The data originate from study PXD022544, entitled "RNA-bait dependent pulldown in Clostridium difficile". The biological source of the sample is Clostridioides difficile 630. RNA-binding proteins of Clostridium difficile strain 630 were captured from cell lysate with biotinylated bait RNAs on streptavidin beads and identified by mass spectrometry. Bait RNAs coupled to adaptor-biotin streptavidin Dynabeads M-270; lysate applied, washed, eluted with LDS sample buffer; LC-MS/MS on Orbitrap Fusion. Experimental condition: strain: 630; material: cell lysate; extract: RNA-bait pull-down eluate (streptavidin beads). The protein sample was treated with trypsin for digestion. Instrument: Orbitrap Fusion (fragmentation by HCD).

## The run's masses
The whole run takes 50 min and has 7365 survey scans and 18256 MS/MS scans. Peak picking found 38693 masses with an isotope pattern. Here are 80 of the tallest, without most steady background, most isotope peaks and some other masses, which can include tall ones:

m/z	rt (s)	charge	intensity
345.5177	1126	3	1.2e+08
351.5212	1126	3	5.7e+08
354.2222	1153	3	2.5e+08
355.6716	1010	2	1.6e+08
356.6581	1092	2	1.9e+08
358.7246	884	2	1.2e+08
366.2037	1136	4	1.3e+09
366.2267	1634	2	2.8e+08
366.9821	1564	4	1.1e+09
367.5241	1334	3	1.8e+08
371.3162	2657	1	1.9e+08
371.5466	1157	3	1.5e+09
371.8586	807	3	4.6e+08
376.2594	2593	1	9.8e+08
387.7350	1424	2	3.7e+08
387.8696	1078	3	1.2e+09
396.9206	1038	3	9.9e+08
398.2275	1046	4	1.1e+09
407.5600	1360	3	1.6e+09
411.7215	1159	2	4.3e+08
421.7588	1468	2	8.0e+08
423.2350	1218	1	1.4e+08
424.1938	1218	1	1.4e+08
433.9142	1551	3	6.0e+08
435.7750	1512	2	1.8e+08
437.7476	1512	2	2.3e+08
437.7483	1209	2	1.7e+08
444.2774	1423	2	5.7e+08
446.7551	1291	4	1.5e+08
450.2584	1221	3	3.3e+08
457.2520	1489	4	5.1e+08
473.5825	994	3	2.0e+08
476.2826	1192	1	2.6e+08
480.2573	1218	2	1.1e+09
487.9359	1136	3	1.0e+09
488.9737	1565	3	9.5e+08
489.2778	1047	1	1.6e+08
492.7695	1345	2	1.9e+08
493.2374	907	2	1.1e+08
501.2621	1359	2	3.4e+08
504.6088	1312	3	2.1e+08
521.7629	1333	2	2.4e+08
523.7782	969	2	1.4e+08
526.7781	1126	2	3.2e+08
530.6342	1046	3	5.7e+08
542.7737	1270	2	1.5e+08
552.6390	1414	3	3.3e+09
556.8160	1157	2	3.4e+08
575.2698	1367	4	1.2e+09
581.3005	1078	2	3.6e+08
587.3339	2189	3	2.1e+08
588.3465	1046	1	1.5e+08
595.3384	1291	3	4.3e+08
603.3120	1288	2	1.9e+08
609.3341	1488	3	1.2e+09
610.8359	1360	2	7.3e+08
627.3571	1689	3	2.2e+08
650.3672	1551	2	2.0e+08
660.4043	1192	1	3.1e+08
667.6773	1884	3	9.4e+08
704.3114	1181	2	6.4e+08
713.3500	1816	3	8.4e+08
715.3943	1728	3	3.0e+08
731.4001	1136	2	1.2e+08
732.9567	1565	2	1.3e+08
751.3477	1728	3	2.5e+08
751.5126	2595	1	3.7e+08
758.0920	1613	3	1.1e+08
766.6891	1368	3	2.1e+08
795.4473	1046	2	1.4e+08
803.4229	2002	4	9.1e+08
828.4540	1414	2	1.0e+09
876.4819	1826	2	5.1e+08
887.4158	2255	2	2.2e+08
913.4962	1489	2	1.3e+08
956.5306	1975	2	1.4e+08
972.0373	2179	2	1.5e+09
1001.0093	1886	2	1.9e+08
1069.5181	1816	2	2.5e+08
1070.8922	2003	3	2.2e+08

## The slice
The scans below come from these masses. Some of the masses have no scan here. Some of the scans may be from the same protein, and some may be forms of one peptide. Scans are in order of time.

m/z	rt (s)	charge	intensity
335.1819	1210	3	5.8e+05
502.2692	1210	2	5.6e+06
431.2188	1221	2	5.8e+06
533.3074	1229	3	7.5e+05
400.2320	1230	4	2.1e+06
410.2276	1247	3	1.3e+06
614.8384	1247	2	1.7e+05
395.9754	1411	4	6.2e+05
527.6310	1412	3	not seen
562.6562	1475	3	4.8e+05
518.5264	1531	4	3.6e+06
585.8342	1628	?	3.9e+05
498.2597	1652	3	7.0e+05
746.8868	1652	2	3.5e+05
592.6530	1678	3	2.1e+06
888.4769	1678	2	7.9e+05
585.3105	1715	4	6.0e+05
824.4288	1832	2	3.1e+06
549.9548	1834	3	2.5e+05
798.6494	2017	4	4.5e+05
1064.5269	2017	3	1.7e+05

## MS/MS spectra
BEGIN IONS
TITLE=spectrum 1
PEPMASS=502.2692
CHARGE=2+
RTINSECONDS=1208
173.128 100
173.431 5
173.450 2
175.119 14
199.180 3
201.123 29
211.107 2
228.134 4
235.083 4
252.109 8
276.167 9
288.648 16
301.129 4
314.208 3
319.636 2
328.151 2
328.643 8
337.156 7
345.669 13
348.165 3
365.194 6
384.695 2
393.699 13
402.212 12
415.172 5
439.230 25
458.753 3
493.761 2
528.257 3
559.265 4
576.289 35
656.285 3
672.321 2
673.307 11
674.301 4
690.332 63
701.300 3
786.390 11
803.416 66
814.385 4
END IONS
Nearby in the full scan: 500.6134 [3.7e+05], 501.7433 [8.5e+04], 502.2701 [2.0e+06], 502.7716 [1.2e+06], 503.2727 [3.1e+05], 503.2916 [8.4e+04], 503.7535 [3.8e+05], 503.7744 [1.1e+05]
Proposed peptide: SIINHYTR
Match confidence: 99%
From: Lon protease (lon, Q180E4)
Labelled peaks: 175.12 is y1; 276.17 is y2; 439.23 is y3; 576.29 is y4; 288.65 is y4^2; 690.33 is y5; 345.67 is y5^2; 803.42 is y6; 402.21 is y6^2; 458.75 is y7^2; 201.12 is b2; 314.21 is b3; 559.27 is y4-NH3; 672.32 is y5-H2O; 673.31 is y5-NH3; 337.16 is y5-NH3^2; 786.39 is y6-NH3; 393.70 is y6-NH3^2; 173.13 is a2; 493.76 is parent-NH3^2; 228.13 is internal IN; 252.11 is internal NH; 301.13 is internal HY; 365.19 is internal INH; 415.17 is internal NHY; 528.26 is internal INHY

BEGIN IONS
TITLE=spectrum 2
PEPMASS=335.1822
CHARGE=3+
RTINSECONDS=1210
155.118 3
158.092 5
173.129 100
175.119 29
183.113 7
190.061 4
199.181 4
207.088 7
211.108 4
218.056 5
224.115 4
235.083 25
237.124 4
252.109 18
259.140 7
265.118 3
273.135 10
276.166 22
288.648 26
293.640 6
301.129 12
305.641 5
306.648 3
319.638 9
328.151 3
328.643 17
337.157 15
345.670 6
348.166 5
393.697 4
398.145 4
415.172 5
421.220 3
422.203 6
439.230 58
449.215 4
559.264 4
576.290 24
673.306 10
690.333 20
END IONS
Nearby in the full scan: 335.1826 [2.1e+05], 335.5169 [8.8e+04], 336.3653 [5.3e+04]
The same neutral mass as scan 1, at another charge and at about the same time. The peaks in common include scan 1's y1, y2, y3, y4, y4^2, y5 and y5^2.
Proposed peptide: SIINHYTR
Match confidence: 99%
From: Lon protease (lon, Q180E4)
Labelled peaks: 175.12 is y1; 276.17 is y2; 439.23 is y3; 576.29 is y4; 288.65 is y4^2; 690.33 is y5; 345.67 is y5^2; 158.09 is y1-NH3; 259.14 is y2-NH3; 421.22 is y3-H2O; 422.20 is y3-NH3; 559.26 is y4-NH3; 673.31 is y5-NH3; 337.16 is y5-NH3^2; 393.70 is y6-NH3^2; 183.11 is b2-H2O; 173.13 is a2; 224.12 is internal NH-CO; 237.12 is internal YT-CO; 252.11 is internal NH; 265.12 is internal YT; 273.14 is internal HY-CO; 301.13 is internal HY; 415.17 is internal NHY

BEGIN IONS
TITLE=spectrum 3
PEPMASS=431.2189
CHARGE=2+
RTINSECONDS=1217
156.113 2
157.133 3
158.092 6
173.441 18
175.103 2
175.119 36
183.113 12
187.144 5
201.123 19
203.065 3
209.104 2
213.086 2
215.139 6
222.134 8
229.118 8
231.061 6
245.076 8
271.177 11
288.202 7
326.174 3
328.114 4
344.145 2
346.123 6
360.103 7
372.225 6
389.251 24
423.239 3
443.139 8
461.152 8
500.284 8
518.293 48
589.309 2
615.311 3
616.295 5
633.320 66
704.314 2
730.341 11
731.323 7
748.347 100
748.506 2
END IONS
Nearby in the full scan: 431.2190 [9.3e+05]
Proposed peptide: IDDETLR
Match confidence: 99%
From: Lon protease (lon, Q180E4)
Labelled peaks: 175.12 is y1; 288.20 is y2; 389.25 is y3; 518.29 is y4; 633.32 is y5; 748.35 is y6; 229.12 is b2; 344.15 is b3; 158.09 is y1-NH3; 271.18 is y2-NH3; 372.23 is y3-NH3; 500.28 is y4-H2O; 615.31 is y5-H2O; 616.30 is y5-NH3; 730.34 is y6-H2O; 731.32 is y6-NH3; 201.12 is a2; 187.14 is internal TL-CO; 203.07 is internal DD-CO; 215.14 is internal TL; 231.06 is internal DD; 245.08 is internal DE; 328.11 is internal DET-H2O; 346.12 is internal DET; 360.10 is internal DDE; 461.15 is internal DDET

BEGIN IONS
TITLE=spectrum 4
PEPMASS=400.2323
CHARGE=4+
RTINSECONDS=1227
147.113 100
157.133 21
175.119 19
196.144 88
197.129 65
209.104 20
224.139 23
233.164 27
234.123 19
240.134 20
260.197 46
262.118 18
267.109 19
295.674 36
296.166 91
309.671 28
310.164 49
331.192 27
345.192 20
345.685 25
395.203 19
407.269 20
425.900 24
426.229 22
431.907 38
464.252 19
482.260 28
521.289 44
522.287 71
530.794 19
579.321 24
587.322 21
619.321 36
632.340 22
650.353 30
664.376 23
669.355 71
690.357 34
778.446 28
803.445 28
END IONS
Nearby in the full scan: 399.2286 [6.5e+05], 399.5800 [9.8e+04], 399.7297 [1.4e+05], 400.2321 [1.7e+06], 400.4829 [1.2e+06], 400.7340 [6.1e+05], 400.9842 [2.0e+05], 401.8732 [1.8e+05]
Proposed peptide: QIKEHALKENFIK
Match confidence: 90%
From: Lon protease (lon, Q180E4)
Labelled peaks: 147.11 is y1; 260.20 is y2; 407.27 is y3; 650.35 is y5; 778.45 is y6; 632.34 is y5-H2O; 224.14 is b2-H2O; 482.26 is b4-NH3; 619.32 is b5-NH3; 309.67 is b5-H2O^2; 310.16 is b5-NH3^2; 690.36 is b6-NH3; 345.19 is b6-H2O^2; 345.69 is b6-NH3^2; 803.45 is b7-NH3; 530.79 is b9-NH3^2; 587.32 is b10-H2O^2; 209.10 is internal HA; 234.12 is internal NF-CO; 262.12 is internal NF; 267.11 is internal EH; 395.20 is internal KEH

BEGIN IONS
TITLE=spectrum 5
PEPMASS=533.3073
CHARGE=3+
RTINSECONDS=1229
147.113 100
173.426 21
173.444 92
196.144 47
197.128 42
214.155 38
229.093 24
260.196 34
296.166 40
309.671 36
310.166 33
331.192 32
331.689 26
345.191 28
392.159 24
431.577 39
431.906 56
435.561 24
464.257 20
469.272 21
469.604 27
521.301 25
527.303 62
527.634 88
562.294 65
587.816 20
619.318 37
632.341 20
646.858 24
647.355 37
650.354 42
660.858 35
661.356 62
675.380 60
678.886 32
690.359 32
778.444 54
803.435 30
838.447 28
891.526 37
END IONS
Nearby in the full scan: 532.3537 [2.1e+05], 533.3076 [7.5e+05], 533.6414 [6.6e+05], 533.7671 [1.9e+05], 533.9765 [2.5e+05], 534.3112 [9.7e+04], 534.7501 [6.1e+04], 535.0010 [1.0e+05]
Same neutral mass as scan 4, at another charge and at about the same time. Recurring here: scan 4's y1, y2, y5 and y6.
Proposed peptide: QIKEHALKENFIK
Match confidence: 99%
From: Lon protease (lon, Q180E4)
Labelled peaks: 147.11 is y1; 260.20 is y2; 521.30 is y4; 650.35 is y5; 778.44 is y6; 891.53 is y7; 678.89 is y11^2; 632.34 is y5-H2O; 619.32 is b5-NH3; 309.67 is b5-H2O^2; 310.17 is b5-NH3^2; 690.36 is b6-NH3; 345.19 is b6-H2O^2; 803.44 is b7-NH3; 587.82 is b10-NH3^2; 660.86 is b11-H2O^2; 661.36 is b11-NH3^2; 214.16 is a2; 527.30 is parent-H2O^3; 527.63 is parent-NH3^3

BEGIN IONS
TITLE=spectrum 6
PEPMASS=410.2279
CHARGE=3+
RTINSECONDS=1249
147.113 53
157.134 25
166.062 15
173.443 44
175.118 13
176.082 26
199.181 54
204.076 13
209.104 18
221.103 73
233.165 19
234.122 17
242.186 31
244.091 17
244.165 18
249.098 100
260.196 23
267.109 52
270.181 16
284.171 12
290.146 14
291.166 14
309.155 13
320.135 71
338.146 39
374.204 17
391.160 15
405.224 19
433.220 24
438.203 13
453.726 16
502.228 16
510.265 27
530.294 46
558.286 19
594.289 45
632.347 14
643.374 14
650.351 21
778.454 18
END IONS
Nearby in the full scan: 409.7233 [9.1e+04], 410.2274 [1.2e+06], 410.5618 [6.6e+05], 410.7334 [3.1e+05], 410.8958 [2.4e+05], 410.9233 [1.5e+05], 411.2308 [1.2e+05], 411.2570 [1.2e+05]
Against scan 5, the neutral mass is about 369.24 Da lighter. Shared peaks include scan 5's y1, y2 and y5.
Proposed peptide: EHALKENFIK
Match confidence: 99%
From: Lon protease (lon, Q180E4)
Labelled peaks: 147.11 is y1; 260.20 is y2; 650.35 is y5; 267.11 is b2; 338.15 is b3; 242.19 is y2-H2O; 249.10 is b2-H2O; 320.14 is b3-H2O; 433.22 is b4-H2O; 391.16 is internal ENF

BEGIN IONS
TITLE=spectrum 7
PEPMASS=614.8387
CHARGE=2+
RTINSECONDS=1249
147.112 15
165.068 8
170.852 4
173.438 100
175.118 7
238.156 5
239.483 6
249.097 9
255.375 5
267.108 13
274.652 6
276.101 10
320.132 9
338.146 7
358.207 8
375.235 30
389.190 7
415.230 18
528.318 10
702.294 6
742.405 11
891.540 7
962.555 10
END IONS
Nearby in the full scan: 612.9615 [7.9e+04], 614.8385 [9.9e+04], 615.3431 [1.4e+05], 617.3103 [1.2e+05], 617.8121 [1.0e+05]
Same neutral mass as scan 6, at another charge and at about the same time. Shared peaks include that scan's b2, b3 and y1.
Proposed peptide: EHALKENFIK
Match confidence: 90%
From: Lon protease (lon, Q180E4)
Labelled peaks: 147.11 is y1; 891.54 is y7; 962.56 is y8; 267.11 is b2; 338.15 is b3; 249.10 is b2-H2O; 320.13 is b3-H2O

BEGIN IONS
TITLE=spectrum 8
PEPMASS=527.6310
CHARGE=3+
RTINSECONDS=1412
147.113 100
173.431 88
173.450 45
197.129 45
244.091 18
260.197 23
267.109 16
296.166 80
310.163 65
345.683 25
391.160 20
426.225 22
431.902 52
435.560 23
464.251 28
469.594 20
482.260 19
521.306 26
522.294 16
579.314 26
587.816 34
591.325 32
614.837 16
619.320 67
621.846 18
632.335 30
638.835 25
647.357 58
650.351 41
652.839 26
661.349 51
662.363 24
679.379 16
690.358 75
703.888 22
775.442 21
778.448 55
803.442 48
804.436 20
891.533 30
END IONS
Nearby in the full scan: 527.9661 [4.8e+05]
Against scan 5, this peptide measures about 17.03 Da lighter. Shared peaks include scan 5's y1, y2, y4, y5, y6 and y7.
Proposed peptide: (pyro)-QIKEHALKENFIK
Match confidence: 99%
From: Lon protease (lon, Q180E4)
Labelled peaks: 147.11 is y1; 260.20 is y2; 521.31 is y4; 650.35 is y5; 778.45 is y6; 891.53 is y7; 614.84 is y10^2; 482.26 is b4; 619.32 is b5; 310.16 is b5^2; 690.36 is b6; 345.68 is b6^2; 803.44 is b7; 587.82 is b10^2; 661.35 is b11^2; 632.34 is y5-H2O; 464.25 is b4-H2O; 652.84 is b11-NH3^2; 197.13 is a2; 591.33 is a5; 662.36 is a6; 775.44 is a7; 244.09 is internal EN; 267.11 is internal EH; 391.16 is internal ENF

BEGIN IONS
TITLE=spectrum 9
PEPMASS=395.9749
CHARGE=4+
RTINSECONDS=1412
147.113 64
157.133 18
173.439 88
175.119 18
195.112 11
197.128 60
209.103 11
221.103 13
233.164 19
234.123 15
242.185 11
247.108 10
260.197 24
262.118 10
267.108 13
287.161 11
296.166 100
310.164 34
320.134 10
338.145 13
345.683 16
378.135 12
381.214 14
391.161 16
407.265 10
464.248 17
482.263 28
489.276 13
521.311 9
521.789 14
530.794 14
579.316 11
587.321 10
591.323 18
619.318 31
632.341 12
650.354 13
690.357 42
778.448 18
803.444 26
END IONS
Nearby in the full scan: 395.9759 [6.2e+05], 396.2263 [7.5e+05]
Same neutral mass as scan 8, in a different charge state and at about the same time. Shared peaks include that scan's b6, b6^2, b7, y1, y2, y4, y5 and y6.
Proposed peptide: (pyro)-QIKEHALKENFIK
Match confidence: 99%
From: Lon protease (lon, Q180E4)
Labelled peaks: 147.11 is y1; 260.20 is y2; 407.27 is y3; 521.31 is y4; 650.35 is y5; 778.45 is y6; 482.26 is b4; 619.32 is b5; 310.16 is b5^2; 690.36 is b6; 345.68 is b6^2; 803.44 is b7; 530.79 is b9^2; 242.19 is y2-H2O; 632.34 is y5-H2O; 381.21 is y6-NH3^2; 464.25 is b4-H2O; 521.79 is b9-H2O^2; 197.13 is a2; 591.32 is a5; 209.10 is internal HA; 234.12 is internal NF-CO; 262.12 is internal NF; 267.11 is internal EH; 320.13 is internal EHA-H2O; 338.15 is internal EHA; 391.16 is internal ENF

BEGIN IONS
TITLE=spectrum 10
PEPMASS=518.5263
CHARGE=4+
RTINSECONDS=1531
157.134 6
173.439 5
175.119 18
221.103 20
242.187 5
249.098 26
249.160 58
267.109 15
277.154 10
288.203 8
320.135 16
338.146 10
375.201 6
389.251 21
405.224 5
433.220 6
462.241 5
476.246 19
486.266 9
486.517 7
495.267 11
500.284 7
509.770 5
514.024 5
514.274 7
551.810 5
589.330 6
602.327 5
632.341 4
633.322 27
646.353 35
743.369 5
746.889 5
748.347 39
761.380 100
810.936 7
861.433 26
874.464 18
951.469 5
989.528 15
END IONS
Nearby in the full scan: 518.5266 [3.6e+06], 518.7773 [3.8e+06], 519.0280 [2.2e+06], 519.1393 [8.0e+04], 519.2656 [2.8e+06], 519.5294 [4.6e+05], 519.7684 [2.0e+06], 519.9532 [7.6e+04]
Relative to scan 7, this peptide measures about 842.41 Da heavier. Recurring here: that scan's b2 and b3. Shifted by that mass: scan 7's y1 to 989.53 (y8 here).
Proposed peptide: EHALKENFIKIDDETLR
Match confidence: 99%
From: Lon protease (lon, Q180E4)
Labelled peaks: 175.12 is y1; 288.20 is y2; 389.25 is y3; 633.32 is y5; 748.35 is y6; 861.43 is y7; 989.53 is y8; 495.27 is y8^2; 551.81 is y9^2; 746.89 is y12^2; 810.94 is y13^2; 602.33 is y15^3; 267.11 is b2; 338.15 is b3; 500.28 is y4-H2O; 486.27 is y8-H2O^2; 249.10 is b2-H2O; 320.14 is b3-H2O; 433.22 is b4-H2O; 951.47 is b8-H2O; 514.02 is parent-H2O^4; 514.27 is parent-NH3^4; 242.19 is internal LK
Apparently also in the isolation window: YLDGLTAER (2+, m/z 519.27): 277.15 is b2; 375.20 is y3; 476.25 is y4; 589.33 is y5; 646.35 is y6; 761.38 is y7; 874.46 is y8

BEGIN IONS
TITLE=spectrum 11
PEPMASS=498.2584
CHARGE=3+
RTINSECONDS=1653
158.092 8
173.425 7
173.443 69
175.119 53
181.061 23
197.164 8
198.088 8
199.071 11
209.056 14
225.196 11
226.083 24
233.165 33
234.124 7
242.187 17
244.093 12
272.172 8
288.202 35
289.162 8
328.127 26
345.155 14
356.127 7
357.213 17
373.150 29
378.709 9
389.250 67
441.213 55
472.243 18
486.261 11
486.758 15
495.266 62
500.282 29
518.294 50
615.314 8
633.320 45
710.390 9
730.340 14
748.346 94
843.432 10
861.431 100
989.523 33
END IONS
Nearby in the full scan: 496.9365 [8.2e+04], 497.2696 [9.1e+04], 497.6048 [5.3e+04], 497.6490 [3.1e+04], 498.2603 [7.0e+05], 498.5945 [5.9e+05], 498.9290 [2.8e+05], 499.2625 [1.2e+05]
Compared with scan 10, the neutral mass is about 578.32 Da lighter. The peaks in common include scan 10's y1, y2, y3, y5, y6, y7, y8 and y8^2.
Proposed peptide: ENFIKIDDETLR
Match confidence: 99%
From: Lon protease (lon, Q180E4)
Labelled peaks: 175.12 is y1; 288.20 is y2; 389.25 is y3; 518.29 is y4; 633.32 is y5; 748.35 is y6; 861.43 is y7; 989.52 is y8; 495.27 is y8^2; 244.09 is b2; 158.09 is y1-NH3; 500.28 is y4-H2O; 730.34 is y6-H2O; 486.26 is y8-H2O^2; 486.76 is y8-NH3^2; 226.08 is b2-H2O; 373.15 is b3-H2O; 615.31 is b5-NH3; 843.43 is b7-NH3; 242.19 is internal IK; 357.21 is internal KID; 472.24 is internal KIDD

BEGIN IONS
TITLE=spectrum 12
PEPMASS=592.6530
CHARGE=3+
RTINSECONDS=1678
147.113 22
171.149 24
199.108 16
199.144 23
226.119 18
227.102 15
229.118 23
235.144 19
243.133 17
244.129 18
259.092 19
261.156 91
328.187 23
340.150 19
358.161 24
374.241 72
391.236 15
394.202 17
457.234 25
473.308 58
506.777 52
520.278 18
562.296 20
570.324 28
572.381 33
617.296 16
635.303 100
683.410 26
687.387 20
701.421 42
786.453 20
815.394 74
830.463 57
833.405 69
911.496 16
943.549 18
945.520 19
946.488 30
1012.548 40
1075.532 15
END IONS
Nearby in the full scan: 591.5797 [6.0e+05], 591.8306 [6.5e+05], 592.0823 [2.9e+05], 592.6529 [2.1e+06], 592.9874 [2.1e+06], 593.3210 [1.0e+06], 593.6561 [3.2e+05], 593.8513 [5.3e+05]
Proposed peptide: KYVEDPTLEEVVINK
Match confidence: 99%
From: Lon protease (lon, Q180E4)
Labelled peaks: 147.11 is y1; 261.16 is y2; 374.24 is y3; 473.31 is y4; 572.38 is y5; 701.42 is y6; 830.46 is y7; 943.55 is y8; 391.24 is b3; 520.28 is b4; 635.30 is b5; 833.41 is b7; 946.49 is b8; 1075.53 is b9; 244.13 is y2-NH3; 683.41 is y6-H2O; 617.30 is b5-H2O; 815.39 is b7-H2O; 171.15 is internal VV-CO; 199.11 is internal PT; 199.14 is internal VV; 229.12 is internal VE; 243.13 is internal LE; 259.09 is internal EE; 328.19 is internal EVV; 340.15 is internal EEV-H2O; 358.16 is internal EEV; 457.23 is internal EEVV

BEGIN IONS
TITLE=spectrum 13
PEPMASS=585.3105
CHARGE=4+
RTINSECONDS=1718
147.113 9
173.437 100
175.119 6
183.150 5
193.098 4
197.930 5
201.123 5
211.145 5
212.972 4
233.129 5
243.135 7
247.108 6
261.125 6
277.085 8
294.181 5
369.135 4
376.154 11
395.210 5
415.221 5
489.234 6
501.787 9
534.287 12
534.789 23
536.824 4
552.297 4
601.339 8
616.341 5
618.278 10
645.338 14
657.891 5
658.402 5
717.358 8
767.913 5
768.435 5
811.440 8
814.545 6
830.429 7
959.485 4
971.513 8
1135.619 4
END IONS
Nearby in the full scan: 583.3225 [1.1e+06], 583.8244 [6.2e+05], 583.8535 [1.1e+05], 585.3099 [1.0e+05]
Proposed peptide: M(ox)EVIEVSGYIEEEKLNIAKK
Match confidence: 99%
From: Lon protease (lon, Q180E4)
Labelled peaks: 147.11 is y1; 814.55 is y7; 536.82 is y9^2; 601.34 is y10^2; 657.89 is y11^2; 767.91 is y13^2; 811.44 is y14^2; 277.09 is b2; 376.15 is b3; 489.23 is b4; 618.28 is b5; 717.36 is b6

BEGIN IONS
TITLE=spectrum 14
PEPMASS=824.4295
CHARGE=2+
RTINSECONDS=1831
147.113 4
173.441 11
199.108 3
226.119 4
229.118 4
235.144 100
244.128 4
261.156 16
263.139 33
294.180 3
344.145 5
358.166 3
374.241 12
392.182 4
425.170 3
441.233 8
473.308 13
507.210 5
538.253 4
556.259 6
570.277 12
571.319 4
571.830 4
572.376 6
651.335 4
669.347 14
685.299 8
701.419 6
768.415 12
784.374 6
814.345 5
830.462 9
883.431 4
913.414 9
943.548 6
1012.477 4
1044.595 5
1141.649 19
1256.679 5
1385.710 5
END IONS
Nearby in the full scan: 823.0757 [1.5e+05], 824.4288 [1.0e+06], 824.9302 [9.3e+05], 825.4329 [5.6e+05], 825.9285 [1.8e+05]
Against scan 12, this peptide measures about 128.09 Da lighter. Recurring here: that scan's y1, y2, y3, y4, y5, y6, y7 and y8. Moved by the same mass: scan 12's b3 to 263.14 (b2 here), b4 to 392.18 (b3 here), b5 to 507.21 (b4 here).
Proposed peptide: YVEDPTLEEVVINK
Match confidence: 99%
From: Lon protease (lon, Q180E4)
Labelled peaks: 147.11 is y1; 261.16 is y2; 374.24 is y3; 473.31 is y4; 572.38 is y5; 701.42 is y6; 830.46 is y7; 943.55 is y8; 1044.60 is y9; 1141.65 is y10; 1256.68 is y11; 1385.71 is y12; 263.14 is b2; 392.18 is b3; 507.21 is b4; 244.13 is y2-NH3; 235.14 is a2; 199.11 is internal PT; 229.12 is internal VE; 344.15 is internal VED; 441.23 is internal PTLE; 570.28 is internal PTLEE; 669.35 is internal PTLEEV

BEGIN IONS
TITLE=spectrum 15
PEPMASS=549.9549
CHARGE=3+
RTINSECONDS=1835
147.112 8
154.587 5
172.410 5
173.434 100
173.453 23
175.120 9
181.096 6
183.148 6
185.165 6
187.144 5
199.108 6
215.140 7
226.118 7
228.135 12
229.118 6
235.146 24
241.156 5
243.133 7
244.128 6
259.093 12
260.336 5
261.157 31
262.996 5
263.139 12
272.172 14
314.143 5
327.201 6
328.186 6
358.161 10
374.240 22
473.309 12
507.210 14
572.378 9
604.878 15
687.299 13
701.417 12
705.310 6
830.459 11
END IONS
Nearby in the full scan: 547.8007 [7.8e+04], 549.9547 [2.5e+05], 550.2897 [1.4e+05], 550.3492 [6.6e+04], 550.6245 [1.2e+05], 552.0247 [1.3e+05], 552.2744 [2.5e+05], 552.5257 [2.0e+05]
Same neutral mass as scan 14, in a different charge state and at about the same time. Shared peaks include scan 14's b4, y1, y2, y3, y4, y5, y6 and y7.
Proposed peptide: YVEDPTLEEVVINK
Match confidence: 99%
From: Lon protease (lon, Q180E4)
Labelled peaks: 147.11 is y1; 261.16 is y2; 374.24 is y3; 473.31 is y4; 572.38 is y5; 701.42 is y6; 830.46 is y7; 263.14 is b2; 507.21 is b4; 705.31 is b6; 244.13 is y2-NH3; 687.30 is b6-H2O; 235.15 is a2; 327.20 is internal VIN; 328.19 is internal EVV; 358.16 is internal EEV

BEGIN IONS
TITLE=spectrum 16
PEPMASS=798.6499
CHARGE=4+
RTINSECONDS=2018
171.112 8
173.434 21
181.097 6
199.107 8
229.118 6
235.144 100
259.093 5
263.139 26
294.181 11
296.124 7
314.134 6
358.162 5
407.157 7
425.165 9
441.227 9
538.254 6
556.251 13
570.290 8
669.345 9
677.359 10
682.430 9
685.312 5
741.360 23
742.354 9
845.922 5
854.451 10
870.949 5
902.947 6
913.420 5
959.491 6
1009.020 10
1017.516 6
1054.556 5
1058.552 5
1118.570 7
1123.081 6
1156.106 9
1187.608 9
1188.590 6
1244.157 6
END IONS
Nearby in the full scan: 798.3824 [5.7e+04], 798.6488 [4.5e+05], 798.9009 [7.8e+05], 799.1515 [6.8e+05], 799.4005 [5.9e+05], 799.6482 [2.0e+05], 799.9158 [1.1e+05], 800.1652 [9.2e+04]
Proposed peptide: YVEDPTLEEVVINKSDLETYLGKDM(ox)FK
Match confidence: 99%
From: Lon protease (lon, Q180E4)
Labelled peaks: 294.18 is y2; 441.23 is y3; 556.25 is y4; 741.36 is y6; 854.45 is y7; 1017.52 is y8; 1118.57 is y9; 845.92 is y14^2; 902.95 is y15^2; 959.49 is y16^2; 1009.02 is y17^2; 1058.55 is y18^2; 1123.08 is y19^2; 1187.61 is y20^2; 1244.16 is y21^2; 263.14 is b2; 1054.56 is y9-CH4SO; 870.95 is y15-CH4SO^2; 235.14 is a2; 171.11 is internal LG; 181.10 is internal PT-H2O; 199.11 is internal PT; 229.12 is internal VE; 259.09 is internal EE; 296.12 is internal DPT-H2O; 314.13 is internal DPT; 358.16 is internal EEV; 669.35 is internal PTLEEV

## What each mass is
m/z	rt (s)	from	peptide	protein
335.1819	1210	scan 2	SIINHYTR	lon
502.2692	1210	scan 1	SIINHYTR	lon
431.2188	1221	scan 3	IDDETLR	lon
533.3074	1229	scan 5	QIKEHALKENFIK	lon
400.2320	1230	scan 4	QIKEHALKENFIK	lon
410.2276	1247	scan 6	EHALKENFIK	lon
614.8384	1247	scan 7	EHALKENFIK	lon
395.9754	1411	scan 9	(pyro)-QIKEHALKENFIK	lon
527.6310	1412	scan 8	(pyro)-QIKEHALKENFIK	lon
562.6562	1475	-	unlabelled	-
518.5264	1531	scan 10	EHALKENFIKIDDETLR	lon
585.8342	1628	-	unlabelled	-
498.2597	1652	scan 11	ENFIKIDDETLR	lon
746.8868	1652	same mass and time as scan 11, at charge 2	ENFIKIDDETLR	lon
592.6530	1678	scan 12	KYVEDPTLEEVVINK	lon
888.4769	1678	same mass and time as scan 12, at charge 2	KYVEDPTLEEVVINK	lon
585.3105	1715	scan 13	M(ox)EVIEVSGYIEEEKLNIAKK	lon
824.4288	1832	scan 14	YVEDPTLEEVVINK	lon
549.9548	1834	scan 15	YVEDPTLEEVVINK	lon
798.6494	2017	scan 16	YVEDPTLEEVVINKSDLETYLGKDM(ox)FK	lon
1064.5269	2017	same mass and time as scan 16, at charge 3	YVEDPTLEEVVINKSDLETYLGKDM(ox)FK	lon

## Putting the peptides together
- Scans 1, 2, 3, 4, 5, 6, 7, 8, 9, 10, 11, 12, 13, 14, 15 and 16: 10 peptides of Lon protease (lon, Q180E4). These scans cover residues 492-511, 517-544 and 565-592 of its 787 residues.